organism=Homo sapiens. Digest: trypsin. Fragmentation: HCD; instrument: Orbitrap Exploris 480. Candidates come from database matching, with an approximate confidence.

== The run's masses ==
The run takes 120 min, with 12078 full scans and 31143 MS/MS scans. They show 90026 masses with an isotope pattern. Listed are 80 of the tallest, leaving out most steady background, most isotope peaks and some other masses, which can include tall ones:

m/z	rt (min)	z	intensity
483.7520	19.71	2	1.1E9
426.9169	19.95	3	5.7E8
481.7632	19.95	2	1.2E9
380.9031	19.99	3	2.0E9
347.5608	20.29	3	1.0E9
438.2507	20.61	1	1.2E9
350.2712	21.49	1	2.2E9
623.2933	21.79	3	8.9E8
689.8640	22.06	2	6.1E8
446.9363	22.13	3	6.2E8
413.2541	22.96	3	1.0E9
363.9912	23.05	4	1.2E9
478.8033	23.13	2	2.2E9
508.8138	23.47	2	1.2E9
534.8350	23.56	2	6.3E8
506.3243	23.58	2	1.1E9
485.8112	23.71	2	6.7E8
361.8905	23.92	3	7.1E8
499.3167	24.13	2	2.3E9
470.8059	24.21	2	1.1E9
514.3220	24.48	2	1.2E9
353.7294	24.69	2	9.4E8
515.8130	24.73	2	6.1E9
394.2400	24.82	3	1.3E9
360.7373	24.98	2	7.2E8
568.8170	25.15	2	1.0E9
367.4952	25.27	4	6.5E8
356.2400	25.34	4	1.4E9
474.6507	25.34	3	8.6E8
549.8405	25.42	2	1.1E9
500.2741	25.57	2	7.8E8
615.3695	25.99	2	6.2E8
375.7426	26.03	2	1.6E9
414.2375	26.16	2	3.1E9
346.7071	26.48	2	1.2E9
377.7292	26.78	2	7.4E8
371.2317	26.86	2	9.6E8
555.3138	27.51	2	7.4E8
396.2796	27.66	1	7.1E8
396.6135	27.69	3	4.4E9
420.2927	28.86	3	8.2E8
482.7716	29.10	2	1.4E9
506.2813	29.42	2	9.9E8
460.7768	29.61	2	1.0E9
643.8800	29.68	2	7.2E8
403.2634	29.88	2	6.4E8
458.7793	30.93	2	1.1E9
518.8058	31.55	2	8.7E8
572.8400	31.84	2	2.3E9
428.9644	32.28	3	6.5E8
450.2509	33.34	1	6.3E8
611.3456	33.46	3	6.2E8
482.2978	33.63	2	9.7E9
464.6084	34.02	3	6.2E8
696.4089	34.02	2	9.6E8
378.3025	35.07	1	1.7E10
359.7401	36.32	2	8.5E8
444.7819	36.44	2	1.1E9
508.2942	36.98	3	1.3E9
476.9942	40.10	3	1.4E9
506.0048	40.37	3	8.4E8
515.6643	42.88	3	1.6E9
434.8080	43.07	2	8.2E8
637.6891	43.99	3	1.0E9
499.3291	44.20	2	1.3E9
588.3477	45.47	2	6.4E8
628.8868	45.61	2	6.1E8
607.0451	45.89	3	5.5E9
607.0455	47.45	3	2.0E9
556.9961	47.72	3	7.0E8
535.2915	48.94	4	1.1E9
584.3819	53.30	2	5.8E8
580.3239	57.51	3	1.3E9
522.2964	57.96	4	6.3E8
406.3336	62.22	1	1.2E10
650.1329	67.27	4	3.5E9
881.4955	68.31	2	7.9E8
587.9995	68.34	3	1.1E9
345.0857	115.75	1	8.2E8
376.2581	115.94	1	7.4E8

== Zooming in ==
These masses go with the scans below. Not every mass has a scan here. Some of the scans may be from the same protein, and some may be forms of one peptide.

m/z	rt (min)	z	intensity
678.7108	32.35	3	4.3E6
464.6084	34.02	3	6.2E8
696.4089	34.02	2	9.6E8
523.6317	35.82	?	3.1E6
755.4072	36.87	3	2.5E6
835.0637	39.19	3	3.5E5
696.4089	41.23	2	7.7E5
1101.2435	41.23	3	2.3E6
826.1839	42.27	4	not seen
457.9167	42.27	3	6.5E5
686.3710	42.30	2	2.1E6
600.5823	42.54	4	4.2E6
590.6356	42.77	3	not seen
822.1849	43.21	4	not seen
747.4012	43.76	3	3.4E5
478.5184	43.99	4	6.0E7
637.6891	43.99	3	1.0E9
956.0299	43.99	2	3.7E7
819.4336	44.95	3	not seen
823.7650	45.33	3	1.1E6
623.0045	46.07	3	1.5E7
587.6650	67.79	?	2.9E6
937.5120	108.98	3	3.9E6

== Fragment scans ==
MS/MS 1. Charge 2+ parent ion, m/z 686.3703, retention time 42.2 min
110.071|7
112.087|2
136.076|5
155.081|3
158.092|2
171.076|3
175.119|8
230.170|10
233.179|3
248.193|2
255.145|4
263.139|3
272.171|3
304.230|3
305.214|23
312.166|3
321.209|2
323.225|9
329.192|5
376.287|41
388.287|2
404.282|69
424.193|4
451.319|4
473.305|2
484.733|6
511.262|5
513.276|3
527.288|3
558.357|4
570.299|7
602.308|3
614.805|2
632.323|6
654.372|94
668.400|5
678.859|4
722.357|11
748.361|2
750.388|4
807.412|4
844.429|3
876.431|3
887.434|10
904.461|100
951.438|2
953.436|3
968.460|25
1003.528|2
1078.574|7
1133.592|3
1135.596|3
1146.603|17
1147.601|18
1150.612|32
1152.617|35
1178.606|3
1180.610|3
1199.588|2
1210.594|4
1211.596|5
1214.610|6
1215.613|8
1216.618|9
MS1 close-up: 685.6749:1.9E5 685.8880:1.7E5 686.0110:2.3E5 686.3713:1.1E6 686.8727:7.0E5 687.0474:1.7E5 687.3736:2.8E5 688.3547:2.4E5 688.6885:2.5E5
Best candidate: [TMTpro]-VPGPM[Oxidation]GPSGPR
Chance of being right: 85%
Lower-ranked matches: [TMTpro]-VPGP[Oxidation]MGPSGPR [10%]
Protein: Collagen alpha-1(I) chain (COL1A1, P02452)
Peak labels, taking the likeliest candidate:
904.461  y10-CH4SO
654.372  parent-CH4SO++
404.282  b1
376.287  a1
968.460  y10
305.214  whole tag
175.119  y1
570.299  y6
484.733  y10++
329.192  y3
255.145  y2-NH3
558.357  b3
807.412  y9-CH4SO
750.388  y8-CH4SO
312.166  y3-NH3
513.276  y5
272.171  y2
951.438  y10-NH3
112.087  Imm-R-NH3
158.092  y1-NH3

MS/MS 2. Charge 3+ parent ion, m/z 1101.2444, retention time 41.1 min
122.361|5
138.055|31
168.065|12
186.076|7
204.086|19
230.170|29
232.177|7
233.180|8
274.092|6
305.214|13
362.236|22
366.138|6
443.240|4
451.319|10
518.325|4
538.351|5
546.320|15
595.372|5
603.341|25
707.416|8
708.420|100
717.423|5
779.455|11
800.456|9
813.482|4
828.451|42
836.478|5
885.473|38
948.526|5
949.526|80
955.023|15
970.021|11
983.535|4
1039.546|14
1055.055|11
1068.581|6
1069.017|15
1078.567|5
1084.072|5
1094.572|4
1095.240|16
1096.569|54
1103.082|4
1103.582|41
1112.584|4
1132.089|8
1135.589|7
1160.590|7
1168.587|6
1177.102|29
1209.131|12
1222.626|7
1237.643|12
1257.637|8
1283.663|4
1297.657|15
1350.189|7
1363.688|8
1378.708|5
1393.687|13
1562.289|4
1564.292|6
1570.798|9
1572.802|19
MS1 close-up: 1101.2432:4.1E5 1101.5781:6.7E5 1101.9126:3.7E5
Best candidate: [TMTpro]-GPSGPQGPGGPP[Oxidation]GP[Oxidation]K[TMTpro]GNSGEP[Oxidation]GAP[Oxidation]GSK[TMTpro]
Chance of being right: 70%
Lower-ranked matches: none found
Protein: Collagen alpha-1(I) chain (COL1A1, P02452), if the peptide is right
Peak labels:
708.420  y4
949.526  y7
1096.569  b10
828.451  b6
1103.582  y17++
885.473  b7
1177.102  b20++
603.341  b4
362.236  b1
1095.240  parent-H2O+++
546.320  b3
1297.657  b23++
955.023  b15++
1039.546  b9
305.214  whole tag
1393.687  y12
1237.643  y21++
1209.131  y20++
970.021  y14++
779.455  y5
1055.055  y16++
451.319  y1
800.456  a6
1363.688  b13
1132.089  y18++
1135.589  y9
1222.626  y10
1350.189  y23++
1068.581  a10
1168.587  b20-NH3++
1378.708  y24++
836.478  y6
717.423  int(P[Oxidation]K[TMTpro]GN)
1084.072  b18++
1078.567  y8
595.372  y3
538.351  y2
1094.572  y17-H2O++
518.325  a3
1112.584  b19++
983.535  b16++
813.482  int(PP[Oxidation]GP[Oxidation]K[TMTpro])

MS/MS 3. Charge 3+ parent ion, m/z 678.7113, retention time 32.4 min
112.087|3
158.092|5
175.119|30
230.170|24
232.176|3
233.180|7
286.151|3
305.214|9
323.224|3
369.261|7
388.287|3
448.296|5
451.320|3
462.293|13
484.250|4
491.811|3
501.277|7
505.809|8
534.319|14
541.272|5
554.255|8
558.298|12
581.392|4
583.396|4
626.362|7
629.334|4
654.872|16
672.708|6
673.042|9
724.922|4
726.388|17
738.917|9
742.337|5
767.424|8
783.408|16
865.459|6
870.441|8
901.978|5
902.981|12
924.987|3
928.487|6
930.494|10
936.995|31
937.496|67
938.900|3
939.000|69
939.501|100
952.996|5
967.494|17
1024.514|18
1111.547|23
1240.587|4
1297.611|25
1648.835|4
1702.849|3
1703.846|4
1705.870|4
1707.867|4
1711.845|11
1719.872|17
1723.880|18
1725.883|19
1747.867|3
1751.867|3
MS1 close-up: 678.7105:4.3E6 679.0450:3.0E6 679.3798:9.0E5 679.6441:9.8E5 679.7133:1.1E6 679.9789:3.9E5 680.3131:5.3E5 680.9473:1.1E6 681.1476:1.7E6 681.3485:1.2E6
Best candidate: [TMTpro]-K[TMTpro]GESGPSGPAGPTGAR
Chance of being right: 99%
Lower-ranked matches: none found
Protein: Collagen alpha-1(I) chain (COL1A1, P02452)
Peak labels:
175.119  y1
1297.611  y15
1111.547  y13
1024.514  y12
726.388  y8
967.494  y11
654.872  b8++
783.408  y9
534.319  b5++
462.293  b3++
558.298  y6
305.214  whole tag
673.042  parent-NH3+++
738.917  b10++
870.441  y10
505.809  b4++
767.424  b11++
626.362  b7++
501.277  y5
369.261  b1++
672.708  parent-H2O+++
541.272  y6-NH3
158.092  y1-NH3
1240.587  y14
484.250  y11++
629.334  y7
112.087  Imm-R-NH3
286.151  y3-NH3

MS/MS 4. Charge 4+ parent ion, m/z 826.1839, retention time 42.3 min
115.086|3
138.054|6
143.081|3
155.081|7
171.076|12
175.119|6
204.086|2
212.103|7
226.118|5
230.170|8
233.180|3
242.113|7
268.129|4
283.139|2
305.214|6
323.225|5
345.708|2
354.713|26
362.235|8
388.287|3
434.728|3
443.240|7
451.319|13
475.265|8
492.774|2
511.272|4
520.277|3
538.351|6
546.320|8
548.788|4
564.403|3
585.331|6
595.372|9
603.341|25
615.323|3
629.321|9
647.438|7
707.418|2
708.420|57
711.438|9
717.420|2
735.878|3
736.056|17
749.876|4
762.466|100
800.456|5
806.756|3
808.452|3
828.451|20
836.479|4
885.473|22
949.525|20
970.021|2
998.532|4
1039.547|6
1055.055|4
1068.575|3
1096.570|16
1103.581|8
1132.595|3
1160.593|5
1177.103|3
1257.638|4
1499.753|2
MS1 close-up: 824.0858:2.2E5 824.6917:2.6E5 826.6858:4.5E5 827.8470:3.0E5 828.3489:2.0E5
Best candidate: [TMTpro]-GPSGPQGPGGPP[Oxidation]GP[Oxidation]K[TMTpro]GNSGEP[Oxidation]GAP[Oxidation]GSK[TMTpro]
Chance of being right: 75%
Lower-ranked matches: none found
Protein: Collagen alpha-1(I) chain (COL1A1, P02452), if the peptide is right
Peak labels:
708.420  y4
354.713  y4++
603.341  b4
885.473  b7
949.525  y7
828.451  b6
736.056  y17+++
1096.570  b10
451.319  y1
171.076  int(P[Oxidation]G)
595.372  y3
475.265  y7++
362.235  b1
1103.581  y17++
546.320  b3
212.103  int(GPG)
242.113  int(PSG)
155.081  int(GP)
305.214  whole tag
1039.547  b9
538.351  y2
585.331  b4-H2O
800.456  a6
1160.593  y19++
226.118  int(PQ)
1055.055  y16++
998.532  y15++
836.479  y6
268.129  int(GPP[Oxidation])
735.878  y26++++
1177.103  b20++
143.081  int(P[Oxidation]G-CO)
1068.575  a10
717.420  int(P[Oxidation]K[TMTpro]GN)
970.021  y14++
345.708  y4-H2O++
283.139  int(GPQ)

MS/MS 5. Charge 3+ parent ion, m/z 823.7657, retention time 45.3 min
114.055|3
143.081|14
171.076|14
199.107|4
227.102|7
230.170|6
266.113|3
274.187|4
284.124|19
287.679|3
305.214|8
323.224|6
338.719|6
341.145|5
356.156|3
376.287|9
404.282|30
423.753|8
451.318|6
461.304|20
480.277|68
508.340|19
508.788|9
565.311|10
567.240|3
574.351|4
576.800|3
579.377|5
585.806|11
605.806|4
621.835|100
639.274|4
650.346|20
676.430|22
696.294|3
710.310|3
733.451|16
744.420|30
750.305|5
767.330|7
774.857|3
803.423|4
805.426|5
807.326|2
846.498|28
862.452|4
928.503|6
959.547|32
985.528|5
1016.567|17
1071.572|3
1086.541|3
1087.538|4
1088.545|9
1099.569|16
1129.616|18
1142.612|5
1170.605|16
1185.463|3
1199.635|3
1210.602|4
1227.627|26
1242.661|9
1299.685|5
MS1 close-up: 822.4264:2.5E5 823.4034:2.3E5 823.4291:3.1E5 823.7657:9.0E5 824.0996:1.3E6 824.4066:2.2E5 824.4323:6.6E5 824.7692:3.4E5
Best candidate: [TMTpro]-VGP[Oxidation]P[Oxidation]GPSGNAGP[Oxidation]P[Oxidation]GP[Oxidation]P[Oxidation]GPAGK[TMTpro]
Chance of being right: 75%
Lower-ranked matches: none found
Protein: Collagen alpha-1(I) chain (COL1A1, P02452), if the peptide is right
Peak labels:
621.835  y10++
480.277  y7++
959.547  y7
744.420  b5
404.282  b1
846.498  y6
1227.627  b11
676.430  y4
461.304  b2
650.346  y11++
508.340  y2
284.124  int(GP[Oxidation]P[Oxidation])
1129.616  y9
1016.567  y8
733.451  y5
1170.605  b10
1099.569  b9
171.076  int(GP[Oxidation])
143.081  int(GP[Oxidation]-CO)
565.311  y9++
508.788  y8++
1242.661  y10
376.287  a1
423.753  y6++
305.214  whole tag
227.102  int(P[Oxidation]P[Oxidation])
338.719  y4++
928.503  b7
451.318  y1
1299.685  y11
341.145  int(GP[Oxidation]P[Oxidation]G)
579.377  y3
985.528  b8
1142.612  a10
199.107  int(P[Oxidation]P[Oxidation]-CO)
1210.602  b11-NH3
574.351  b3
1199.635  a11
567.240  int(P[Oxidation]P[Oxidation]GP[Oxidation]P[Oxidation]G)
356.156  int(PSGN)
1071.572  a9

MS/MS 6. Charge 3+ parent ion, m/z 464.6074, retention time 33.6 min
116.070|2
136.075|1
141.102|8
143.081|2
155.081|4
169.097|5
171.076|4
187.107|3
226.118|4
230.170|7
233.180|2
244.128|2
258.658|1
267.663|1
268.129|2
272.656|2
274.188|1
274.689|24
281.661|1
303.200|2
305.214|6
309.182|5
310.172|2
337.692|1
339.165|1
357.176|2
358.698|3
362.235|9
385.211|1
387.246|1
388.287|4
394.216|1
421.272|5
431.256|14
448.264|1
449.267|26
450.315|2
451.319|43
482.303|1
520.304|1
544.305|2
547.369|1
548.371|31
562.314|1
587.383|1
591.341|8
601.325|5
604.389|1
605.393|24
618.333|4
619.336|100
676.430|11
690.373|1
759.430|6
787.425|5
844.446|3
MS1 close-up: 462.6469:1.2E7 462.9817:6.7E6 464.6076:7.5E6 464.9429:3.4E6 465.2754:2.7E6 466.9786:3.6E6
Best candidate: [TMTpro]-GSP[Oxidation]GPAGPK[TMTpro]
Chance of being right: 90%
Lower-ranked matches: none found
Protein: Collagen alpha-1(I) chain (COL1A1, P02452)
Peak labels:
619.336  b4
451.319  y1
548.371  y2
449.267  b2
274.689  y2++
605.393  y3
431.256  b2-H2O
676.430  y4
362.235  b1
591.341  a4
141.102  int(PA-CO)
305.214  whole tag
759.430  a6
421.272  a2
169.097  int(PA)
601.325  b4-H2O
787.425  b6
155.081  int(GP)
171.076  int(P[Oxidation]G)
226.118  int(GPA)
844.446  b7
143.081  int(P[Oxidation]G-CO)
303.200  y3++
544.305  b3-H2O
268.129  int(P[Oxidation]GP)
339.165  int(P[Oxidation]GPA)
562.314  b3
587.383  y3-H2O
387.246  y5++

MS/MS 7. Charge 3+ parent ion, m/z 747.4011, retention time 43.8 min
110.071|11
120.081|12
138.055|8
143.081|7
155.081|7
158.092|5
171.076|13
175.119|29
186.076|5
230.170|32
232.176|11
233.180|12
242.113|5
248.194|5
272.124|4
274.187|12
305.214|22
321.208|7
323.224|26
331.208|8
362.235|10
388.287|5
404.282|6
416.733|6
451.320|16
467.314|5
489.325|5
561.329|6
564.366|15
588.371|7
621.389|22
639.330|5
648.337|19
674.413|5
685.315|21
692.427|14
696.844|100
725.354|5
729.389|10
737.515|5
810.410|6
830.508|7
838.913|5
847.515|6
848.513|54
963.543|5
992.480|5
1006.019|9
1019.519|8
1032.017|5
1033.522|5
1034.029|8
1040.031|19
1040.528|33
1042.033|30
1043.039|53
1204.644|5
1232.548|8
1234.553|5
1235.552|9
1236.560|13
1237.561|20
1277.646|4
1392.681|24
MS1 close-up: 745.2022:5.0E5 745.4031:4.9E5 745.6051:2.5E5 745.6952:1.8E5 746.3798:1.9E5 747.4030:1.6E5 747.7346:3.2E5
Best candidate: [TMTpro]-GGP[Oxidation]GSRGFP[Oxidation]GADGVAGP[Oxidation]K[TMTpro]
Chance of being right: 70%
Lower-ranked matches: none found
Protein: Collagen alpha-1(I) chain (COL1A1, P02452), if the peptide is right
Peak labels:
696.844  b12++
848.513  y6
1392.681  b12
305.214  whole tag
621.389  y3
451.320  y1
564.366  y2
692.427  y4
120.081  Imm-F
362.235  b1
1019.519  b8-NH3
810.410  b15++
416.733  b6++
242.113  int(P[Oxidation]GA)
838.913  b16++
725.354  b13++
1204.644  y10
639.330  b11++
674.413  y4-H2O
963.543  y7
1277.646  b11
272.124  int(DGV)

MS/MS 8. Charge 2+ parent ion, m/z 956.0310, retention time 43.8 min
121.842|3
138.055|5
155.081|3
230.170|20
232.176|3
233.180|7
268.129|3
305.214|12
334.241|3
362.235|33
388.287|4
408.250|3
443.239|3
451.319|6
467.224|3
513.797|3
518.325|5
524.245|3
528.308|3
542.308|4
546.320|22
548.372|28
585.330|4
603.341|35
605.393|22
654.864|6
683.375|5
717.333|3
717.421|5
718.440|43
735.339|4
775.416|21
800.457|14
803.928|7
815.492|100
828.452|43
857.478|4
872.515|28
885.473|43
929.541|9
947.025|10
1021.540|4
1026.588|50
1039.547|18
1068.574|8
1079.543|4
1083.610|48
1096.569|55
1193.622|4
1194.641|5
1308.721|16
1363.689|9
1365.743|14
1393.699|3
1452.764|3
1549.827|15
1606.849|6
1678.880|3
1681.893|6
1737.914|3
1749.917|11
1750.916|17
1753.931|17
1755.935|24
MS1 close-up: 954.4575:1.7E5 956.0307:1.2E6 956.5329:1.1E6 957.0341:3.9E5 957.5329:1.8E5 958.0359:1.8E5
Best candidate: [TMTpro]-GPSGPQGPGGPP[Oxidation]GPK[TMTpro]
Chance of being right: 90%
Lower-ranked matches: none found
Protein: Collagen alpha-1(I) chain (COL1A1, P02452)
Peak labels:
815.492  y5
1096.569  b10
1026.588  y8
1083.610  y9
718.440  y4
828.452  b6
885.473  b7
603.341  b4
362.235  b1
548.372  y2
872.515  y6
605.393  y3
546.320  b3
775.416  y14++
1039.547  b9
1308.721  y11
1549.827  y14
800.457  a6
1365.743  y12
305.214  whole tag
947.025  parent-H2O++
1363.689  b13
929.541  y7
1068.574  a10
654.864  y11++
451.319  y1
518.325  a3
683.375  y12++
1194.641  y10-NH3
542.308  y9++
1193.622  b11
1079.543  b10-NH3
1021.540  b9-H2O
585.330  b4-H2O
857.478  a7
528.308  b3-H2O
268.129  int(GPP[Oxidation])
524.245  int(PSGPQG)
1452.764  y13
513.797  y8++
334.241  a1
467.224  int(PSGPQ)
155.081  int(GP)

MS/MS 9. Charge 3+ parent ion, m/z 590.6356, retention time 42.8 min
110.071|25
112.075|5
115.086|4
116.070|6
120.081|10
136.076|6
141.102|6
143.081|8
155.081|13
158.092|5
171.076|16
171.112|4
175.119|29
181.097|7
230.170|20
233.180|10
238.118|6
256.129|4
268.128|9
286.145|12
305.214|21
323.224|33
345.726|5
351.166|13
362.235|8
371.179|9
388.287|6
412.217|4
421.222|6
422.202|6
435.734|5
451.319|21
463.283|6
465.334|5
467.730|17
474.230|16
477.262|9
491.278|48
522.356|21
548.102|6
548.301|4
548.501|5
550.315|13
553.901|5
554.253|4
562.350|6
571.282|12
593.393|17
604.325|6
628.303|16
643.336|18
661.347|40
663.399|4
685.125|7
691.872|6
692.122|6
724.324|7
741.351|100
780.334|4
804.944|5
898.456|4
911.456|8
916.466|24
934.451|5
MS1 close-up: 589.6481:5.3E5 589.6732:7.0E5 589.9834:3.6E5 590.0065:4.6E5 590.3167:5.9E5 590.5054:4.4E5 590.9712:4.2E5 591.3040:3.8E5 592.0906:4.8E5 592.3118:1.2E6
Best candidate: [TMTpro]-GEP[Oxidation]GPTGLP[Oxidation]GPP[Oxidation]GER
Chance of being right: 75%
Lower-ranked matches: none found
Protein: Collagen alpha-1(I) chain (COL1A1, P02452), if the peptide is right
Peak labels:
741.351  y7
491.278  b2
661.347  b4
175.119  y1
916.466  b7
305.214  whole tag
643.336  b4-H2O
171.076  int(P[Oxidation]G)
628.303  y6
474.230  y4
155.081  int(GP)
571.282  y5
286.145  y5++
371.179  y7++
268.128  int(P[Oxidation]GP)
362.235  b1
143.081  int(P[Oxidation]G-CO)
911.456  y9
181.097  y3++
724.324  y7-NH3
604.325  b3
238.118  int(GPT-H2O)
463.283  a2
158.092  y1-NH3
554.253  y5-NH3
171.112  int(GL)
898.456  b7-H2O
256.129  int(GPT)

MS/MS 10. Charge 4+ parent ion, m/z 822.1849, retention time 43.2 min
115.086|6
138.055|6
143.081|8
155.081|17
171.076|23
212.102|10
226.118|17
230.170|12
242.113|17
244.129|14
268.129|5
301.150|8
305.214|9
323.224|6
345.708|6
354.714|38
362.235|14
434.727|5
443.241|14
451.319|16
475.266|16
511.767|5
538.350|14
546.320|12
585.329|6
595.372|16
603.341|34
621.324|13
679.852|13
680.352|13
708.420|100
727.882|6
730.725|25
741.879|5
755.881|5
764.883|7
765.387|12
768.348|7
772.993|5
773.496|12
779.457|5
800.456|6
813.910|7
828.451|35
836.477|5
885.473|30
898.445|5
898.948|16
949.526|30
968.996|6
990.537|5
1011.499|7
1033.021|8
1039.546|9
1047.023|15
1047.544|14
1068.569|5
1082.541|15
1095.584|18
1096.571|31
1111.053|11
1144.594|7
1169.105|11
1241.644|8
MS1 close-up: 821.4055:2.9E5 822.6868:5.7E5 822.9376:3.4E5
Relative to scan 8, this peptide measures about 1374.66 Da heavier. Shared peaks include scan 8's b1, b3, b4, b6, b7, b9, b10 and y1.
Best candidate: [TMTpro]-GPSGPQGPGGPP[Oxidation]GPK[TMTpro]GNSGEP[Oxidation]GAP[Oxidation]GSK[TMTpro]
Chance of being right: 70%
Lower-ranked matches: none found
Protein: Collagen alpha-1(I) chain (COL1A1, P02452), if the peptide is right
Peak labels:
708.420  y4
354.714  y4++
828.451  b6
603.341  b4
1096.571  b10
885.473  b7
949.526  y7
730.725  y17+++
171.076  int(P[Oxidation]G)
1095.584  y17++
226.118  int(PQ)
155.081  int(GP)
242.113  int(PSG)
451.319  y1
475.266  y7++
595.372  y3
362.235  b1
538.350  y2
546.320  b3
1169.105  b20++
212.102  int(GPG)
305.214  whole tag
1039.546  b9
143.081  int(P[Oxidation]G-CO)
585.329  b4-H2O
800.456  a6
345.708  y4-H2O++
268.129  int(GPP[Oxidation])
836.477  y6
779.457  y5
990.537  y15++
1068.569  a10

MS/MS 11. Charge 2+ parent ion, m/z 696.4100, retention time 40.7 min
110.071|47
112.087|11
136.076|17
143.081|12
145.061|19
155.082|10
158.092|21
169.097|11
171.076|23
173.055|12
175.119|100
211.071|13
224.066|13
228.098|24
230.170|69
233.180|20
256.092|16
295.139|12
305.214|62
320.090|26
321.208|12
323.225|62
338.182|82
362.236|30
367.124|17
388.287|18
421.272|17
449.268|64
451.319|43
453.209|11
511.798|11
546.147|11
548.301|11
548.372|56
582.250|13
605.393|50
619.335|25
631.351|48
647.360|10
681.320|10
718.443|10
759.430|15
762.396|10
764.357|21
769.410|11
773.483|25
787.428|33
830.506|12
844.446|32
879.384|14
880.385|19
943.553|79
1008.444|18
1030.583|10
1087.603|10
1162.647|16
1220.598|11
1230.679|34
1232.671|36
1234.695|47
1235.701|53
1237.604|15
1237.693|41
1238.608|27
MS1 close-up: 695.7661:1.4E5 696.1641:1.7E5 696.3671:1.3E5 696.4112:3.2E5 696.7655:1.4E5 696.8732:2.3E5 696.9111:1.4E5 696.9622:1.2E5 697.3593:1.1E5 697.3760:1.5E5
Same neutral mass as scan 6, at another charge, but 7 min later. Shared peaks include that scan's b1, b2, b4, b6, b7, y1, y2 and y3.
Best candidate: [TMTpro]-GSP[Oxidation]GPAGPK[TMTpro]
Chance of being right: 90%
Lower-ranked matches: none found
Protein: Collagen alpha-1(I) chain (COL1A1, P02452)
Peak labels:
943.553  y7
449.268  b2
305.214  whole tag
548.372  y2
605.393  y3
451.319  y1
787.428  b6
844.446  b7
362.236  b1
773.483  y5
619.335  b4
421.272  a2
759.430  a6
830.506  y6
769.410  b6-H2O
1030.583  y8

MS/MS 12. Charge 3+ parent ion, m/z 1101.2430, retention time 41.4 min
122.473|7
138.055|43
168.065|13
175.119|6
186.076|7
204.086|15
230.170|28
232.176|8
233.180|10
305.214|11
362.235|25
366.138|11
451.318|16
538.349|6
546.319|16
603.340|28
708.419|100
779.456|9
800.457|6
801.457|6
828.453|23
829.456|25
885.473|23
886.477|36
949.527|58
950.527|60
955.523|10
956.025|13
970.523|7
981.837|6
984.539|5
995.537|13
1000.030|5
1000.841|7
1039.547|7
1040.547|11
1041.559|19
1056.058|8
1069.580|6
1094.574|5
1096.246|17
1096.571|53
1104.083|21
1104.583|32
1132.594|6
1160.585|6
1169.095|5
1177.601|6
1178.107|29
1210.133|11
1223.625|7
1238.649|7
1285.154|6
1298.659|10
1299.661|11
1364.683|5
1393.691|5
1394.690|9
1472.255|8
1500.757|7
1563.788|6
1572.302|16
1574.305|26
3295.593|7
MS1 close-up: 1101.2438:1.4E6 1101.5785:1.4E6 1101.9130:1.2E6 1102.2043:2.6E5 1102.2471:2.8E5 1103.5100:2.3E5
Best candidate: [TMTpro]-GPSGPQGPGGP[Oxidation]P[Oxidation]GPK[TMTpro]GNSGEP[Oxidation]GAP[Oxidation]GSK[TMTpro]
Chance of being right: 35%
Lower-ranked matches: [TMTpro]-GPSGPQGPGGPP[Oxidation]GP[Oxidation]K[TMTpro]GNSGEP[Oxidation]GAP[Oxidation]GSK[TMTpro] [35%]
Protein: Collagen alpha-1(I) chain (COL1A1, P02452), if the peptide is right
Peak labels, taking the likeliest candidate:
708.419  y4
950.527  y7 isotope
949.527  y7
1096.571  b10
603.340  b4
362.235  b1
829.456  b6 isotope
828.453  b6
885.473  b7
546.319  b3
451.318  y1
305.214  whole tag
1040.547  b17++
779.456  y5
1039.547  b9
538.349  y2
800.457  a6
1393.691  y12
1094.574  y17-H2O++

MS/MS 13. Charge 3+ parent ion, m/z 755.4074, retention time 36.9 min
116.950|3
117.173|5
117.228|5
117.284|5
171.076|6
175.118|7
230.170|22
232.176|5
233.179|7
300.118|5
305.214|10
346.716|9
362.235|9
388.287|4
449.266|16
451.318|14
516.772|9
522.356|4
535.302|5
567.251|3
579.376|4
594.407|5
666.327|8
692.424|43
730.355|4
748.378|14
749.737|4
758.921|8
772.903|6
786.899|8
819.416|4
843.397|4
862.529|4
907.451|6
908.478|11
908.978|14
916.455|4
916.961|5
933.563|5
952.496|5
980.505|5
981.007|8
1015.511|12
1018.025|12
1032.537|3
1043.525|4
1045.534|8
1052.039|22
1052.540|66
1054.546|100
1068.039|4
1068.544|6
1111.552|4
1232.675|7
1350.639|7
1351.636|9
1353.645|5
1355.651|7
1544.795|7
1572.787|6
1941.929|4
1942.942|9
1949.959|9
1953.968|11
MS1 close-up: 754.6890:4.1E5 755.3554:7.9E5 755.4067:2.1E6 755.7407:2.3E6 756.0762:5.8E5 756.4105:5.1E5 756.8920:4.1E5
Best candidate: [TMTpro]-GSP[Oxidation]GEAGRP[Oxidation]GEAGLP[Oxidation]GAK[TMTpro]
Chance of being right: 70%
Lower-ranked matches: none found
Protein: Collagen alpha-1(I) chain (COL1A1, P02452), if the peptide is right
Peak labels:
692.424  y4
449.266  b2
748.378  b5
908.978  y16++ isotope
451.318  y1
1015.511  b8-NH3
908.478  y16++
305.214  whole tag
362.235  b1
346.716  y4++
516.772  b8++
758.921  y13++
666.327  b11++
786.899  b14++
1232.675  y10
1544.795  a14
1572.787  b14
907.451  b17++
933.563  y7
300.118  int(P[Oxidation]GE)
819.416  b6
522.356  y2
730.355  b13++
862.529  y6
579.376  y3
749.737  parent-NH3+++
1032.537  b8

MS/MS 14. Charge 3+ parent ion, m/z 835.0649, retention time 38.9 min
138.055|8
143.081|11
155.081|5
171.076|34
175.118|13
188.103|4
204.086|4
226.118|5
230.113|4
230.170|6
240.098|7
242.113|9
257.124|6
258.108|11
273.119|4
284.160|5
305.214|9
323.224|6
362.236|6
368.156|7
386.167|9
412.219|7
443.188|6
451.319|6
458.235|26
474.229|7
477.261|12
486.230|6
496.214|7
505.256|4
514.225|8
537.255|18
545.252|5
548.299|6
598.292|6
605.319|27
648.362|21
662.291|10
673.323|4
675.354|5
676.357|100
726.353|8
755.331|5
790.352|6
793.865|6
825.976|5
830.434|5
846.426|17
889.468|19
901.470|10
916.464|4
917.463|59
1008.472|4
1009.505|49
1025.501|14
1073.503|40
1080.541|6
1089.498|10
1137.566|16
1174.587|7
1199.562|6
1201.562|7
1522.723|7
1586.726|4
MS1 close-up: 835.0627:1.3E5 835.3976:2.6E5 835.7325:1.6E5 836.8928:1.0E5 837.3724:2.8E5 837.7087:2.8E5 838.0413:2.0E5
Best candidate: [TMTpro]-GDAGAP[Oxidation]GAP[Oxidation]GSQGAP[Oxidation]GLQGMP[Oxidation]GER
Chance of being right: 40%
Lower-ranked matches: [TMTpro]-GDAGAP[Oxidation]GAP[Oxidation]GSQGAP[Oxidation]GLQGM[Oxidation]PGER [30%]
Protein: Collagen alpha-1(I) chain (COL1A1, P02452), if the peptide is right
Peak labels, taking the likeliest candidate:
676.357  b5
917.463  b8
1073.503  y10
171.076  int(P[Oxidation]G)
605.319  b4
648.362  a5
889.468  a8
537.255  y10++
846.426  b7
175.118  y1
477.261  b2
258.108  int(P[Oxidation]GS)
143.081  int(P[Oxidation]G-CO)
662.291  y6
242.113  int(GAP[Oxidation])
305.214  whole tag
386.167  int(P[Oxidation]GSQ)
514.225  int(P[Oxidation]GSQGA)
1201.562  y12
412.219  int(P[Oxidation]GLQ)
474.229  y4
240.098  int(P[Oxidation]GS-H2O)
443.188  int(P[Oxidation]GSQG)
790.352  y7
362.236  b1
548.299  b3
793.865  y16++
257.124  int(QGA)
284.160  int(P[Oxidation]GL)
273.119  int(GSQ)
1586.726  y16

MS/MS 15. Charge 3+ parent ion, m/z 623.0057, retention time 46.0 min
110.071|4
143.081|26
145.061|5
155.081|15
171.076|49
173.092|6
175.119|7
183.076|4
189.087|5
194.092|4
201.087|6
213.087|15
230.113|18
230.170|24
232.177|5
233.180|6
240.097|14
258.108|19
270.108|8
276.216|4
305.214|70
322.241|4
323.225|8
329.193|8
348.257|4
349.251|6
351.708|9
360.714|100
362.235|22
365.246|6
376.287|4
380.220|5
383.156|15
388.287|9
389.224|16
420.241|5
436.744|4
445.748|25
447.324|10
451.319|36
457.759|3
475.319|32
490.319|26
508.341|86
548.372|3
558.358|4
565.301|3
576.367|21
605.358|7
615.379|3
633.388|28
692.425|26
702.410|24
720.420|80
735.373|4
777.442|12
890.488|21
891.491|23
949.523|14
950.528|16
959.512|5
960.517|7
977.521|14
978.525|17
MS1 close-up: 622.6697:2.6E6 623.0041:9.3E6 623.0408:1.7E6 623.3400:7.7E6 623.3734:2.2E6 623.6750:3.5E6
Best candidate: none found

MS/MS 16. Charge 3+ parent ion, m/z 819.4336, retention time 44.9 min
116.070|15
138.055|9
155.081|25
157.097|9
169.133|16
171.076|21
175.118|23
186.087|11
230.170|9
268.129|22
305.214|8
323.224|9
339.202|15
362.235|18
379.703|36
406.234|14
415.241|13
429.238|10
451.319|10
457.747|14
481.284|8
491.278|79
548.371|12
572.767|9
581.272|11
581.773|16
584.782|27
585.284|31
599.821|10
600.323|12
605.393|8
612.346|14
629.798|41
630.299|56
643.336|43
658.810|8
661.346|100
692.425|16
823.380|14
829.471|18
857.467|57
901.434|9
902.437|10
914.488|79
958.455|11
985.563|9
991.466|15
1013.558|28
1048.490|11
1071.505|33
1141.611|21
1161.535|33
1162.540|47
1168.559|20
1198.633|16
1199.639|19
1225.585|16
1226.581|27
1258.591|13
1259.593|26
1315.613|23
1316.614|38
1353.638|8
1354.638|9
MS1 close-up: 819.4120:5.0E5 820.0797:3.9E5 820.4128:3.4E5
Best candidate: [TMTpro]-GEP[Oxidation]GPVGVQGPP[Oxidation]GPAGEEGK[TMTpro]
Chance of being right: 35%
Lower-ranked matches: none found
Protein: Collagen alpha-1(I) chain (COL1A1, P02452), if the peptide is right
Peak labels:
661.346  b4
914.488  b7
491.278  b2
857.467  b6
643.336  b4-H2O
1013.558  b8
268.129  int(P[Oxidation]GP)
1141.611  b9
1199.639  b10 isotope
362.235  b1
829.471  a6
1198.633  b10
451.319  y1
985.563  a8
305.214  whole tag

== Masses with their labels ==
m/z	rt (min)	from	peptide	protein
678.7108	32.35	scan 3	[TMTpro]-K[TMTpro]GESGPSGPAGPTGAR	COL1A1
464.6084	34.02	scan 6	[TMTpro]-GSP[Oxidation]GPAGPK[TMTpro]	COL1A1
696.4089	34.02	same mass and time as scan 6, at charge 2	[TMTpro]-GSP[Oxidation]GPAGPK[TMTpro]	COL1A1
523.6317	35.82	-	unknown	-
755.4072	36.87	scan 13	[TMTpro]-GSP[Oxidation]GEAGRP[Oxidation]GEAGLP[Oxidation]GAK[TMTpro] (uncertain)	COL1A1, if the peptide is right
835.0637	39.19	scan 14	[TMTpro]-GDAGAP[Oxidation]GAP[Oxidation]GSQGAP[Oxidation]GLQGMP[Oxidation]GER (only a guess)	COL1A1, if the peptide is right
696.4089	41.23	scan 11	[TMTpro]-GSP[Oxidation]GPAGPK[TMTpro]	COL1A1
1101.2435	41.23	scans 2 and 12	[TMTpro]-GPSGPQGPGGPP[Oxidation]GP[Oxidation]K[TMTpro]GNSGEP[Oxidation]GAP[Oxidation]GSK[TMTpro] (uncertain)	COL1A1, if the peptide is right
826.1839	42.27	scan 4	[TMTpro]-GPSGPQGPGGPP[Oxidation]GP[Oxidation]K[TMTpro]GNSGEP[Oxidation]GAP[Oxidation]GSK[TMTpro] (uncertain)	COL1A1, if the peptide is right
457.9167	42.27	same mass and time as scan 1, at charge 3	[TMTpro]-VPGPM[Oxidation]GPSGPR (site uncertain)	COL1A1
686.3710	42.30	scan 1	[TMTpro]-VPGPM[Oxidation]GPSGPR (site uncertain)	COL1A1
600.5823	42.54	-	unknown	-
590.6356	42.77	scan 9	[TMTpro]-GEP[Oxidation]GPTGLP[Oxidation]GPP[Oxidation]GER (uncertain)	COL1A1, if the peptide is right
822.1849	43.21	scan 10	[TMTpro]-GPSGPQGPGGPP[Oxidation]GPK[TMTpro]GNSGEP[Oxidation]GAP[Oxidation]GSK[TMTpro] (uncertain)	COL1A1, if the peptide is right
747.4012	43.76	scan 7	[TMTpro]-GGP[Oxidation]GSRGFP[Oxidation]GADGVAGP[Oxidation]K[TMTpro] (uncertain)	COL1A1, if the peptide is right
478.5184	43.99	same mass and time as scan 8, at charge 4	[TMTpro]-GPSGPQGPGGPP[Oxidation]GPK[TMTpro]	COL1A1
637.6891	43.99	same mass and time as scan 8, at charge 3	[TMTpro]-GPSGPQGPGGPP[Oxidation]GPK[TMTpro]	COL1A1
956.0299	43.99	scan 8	[TMTpro]-GPSGPQGPGGPP[Oxidation]GPK[TMTpro]	COL1A1
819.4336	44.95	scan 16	[TMTpro]-GEP[Oxidation]GPVGVQGPP[Oxidation]GPAGEEGK[TMTpro] (only a guess)	COL1A1, if the peptide is right
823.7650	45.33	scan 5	[TMTpro]-VGP[Oxidation]P[Oxidation]GPSGNAGP[Oxidation]P[Oxidation]GP[Oxidation]P[Oxidation]GPAGK[TMTpro] (uncertain)	COL1A1, if the peptide is right
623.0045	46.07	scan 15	unknown	-
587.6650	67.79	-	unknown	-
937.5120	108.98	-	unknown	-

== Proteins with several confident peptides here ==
- Scans 1, 3, 6, 8 and 11: 4 peptides of Collagen alpha-1(I) chain (COL1A1, P02452). These scans cover residues 177-187, 416-430, 512-520 and 781-796 of its 1464 residues. Scans 2, 4, 5, 7, 9, 10, 12, 13, 14 and 16 may belong here too.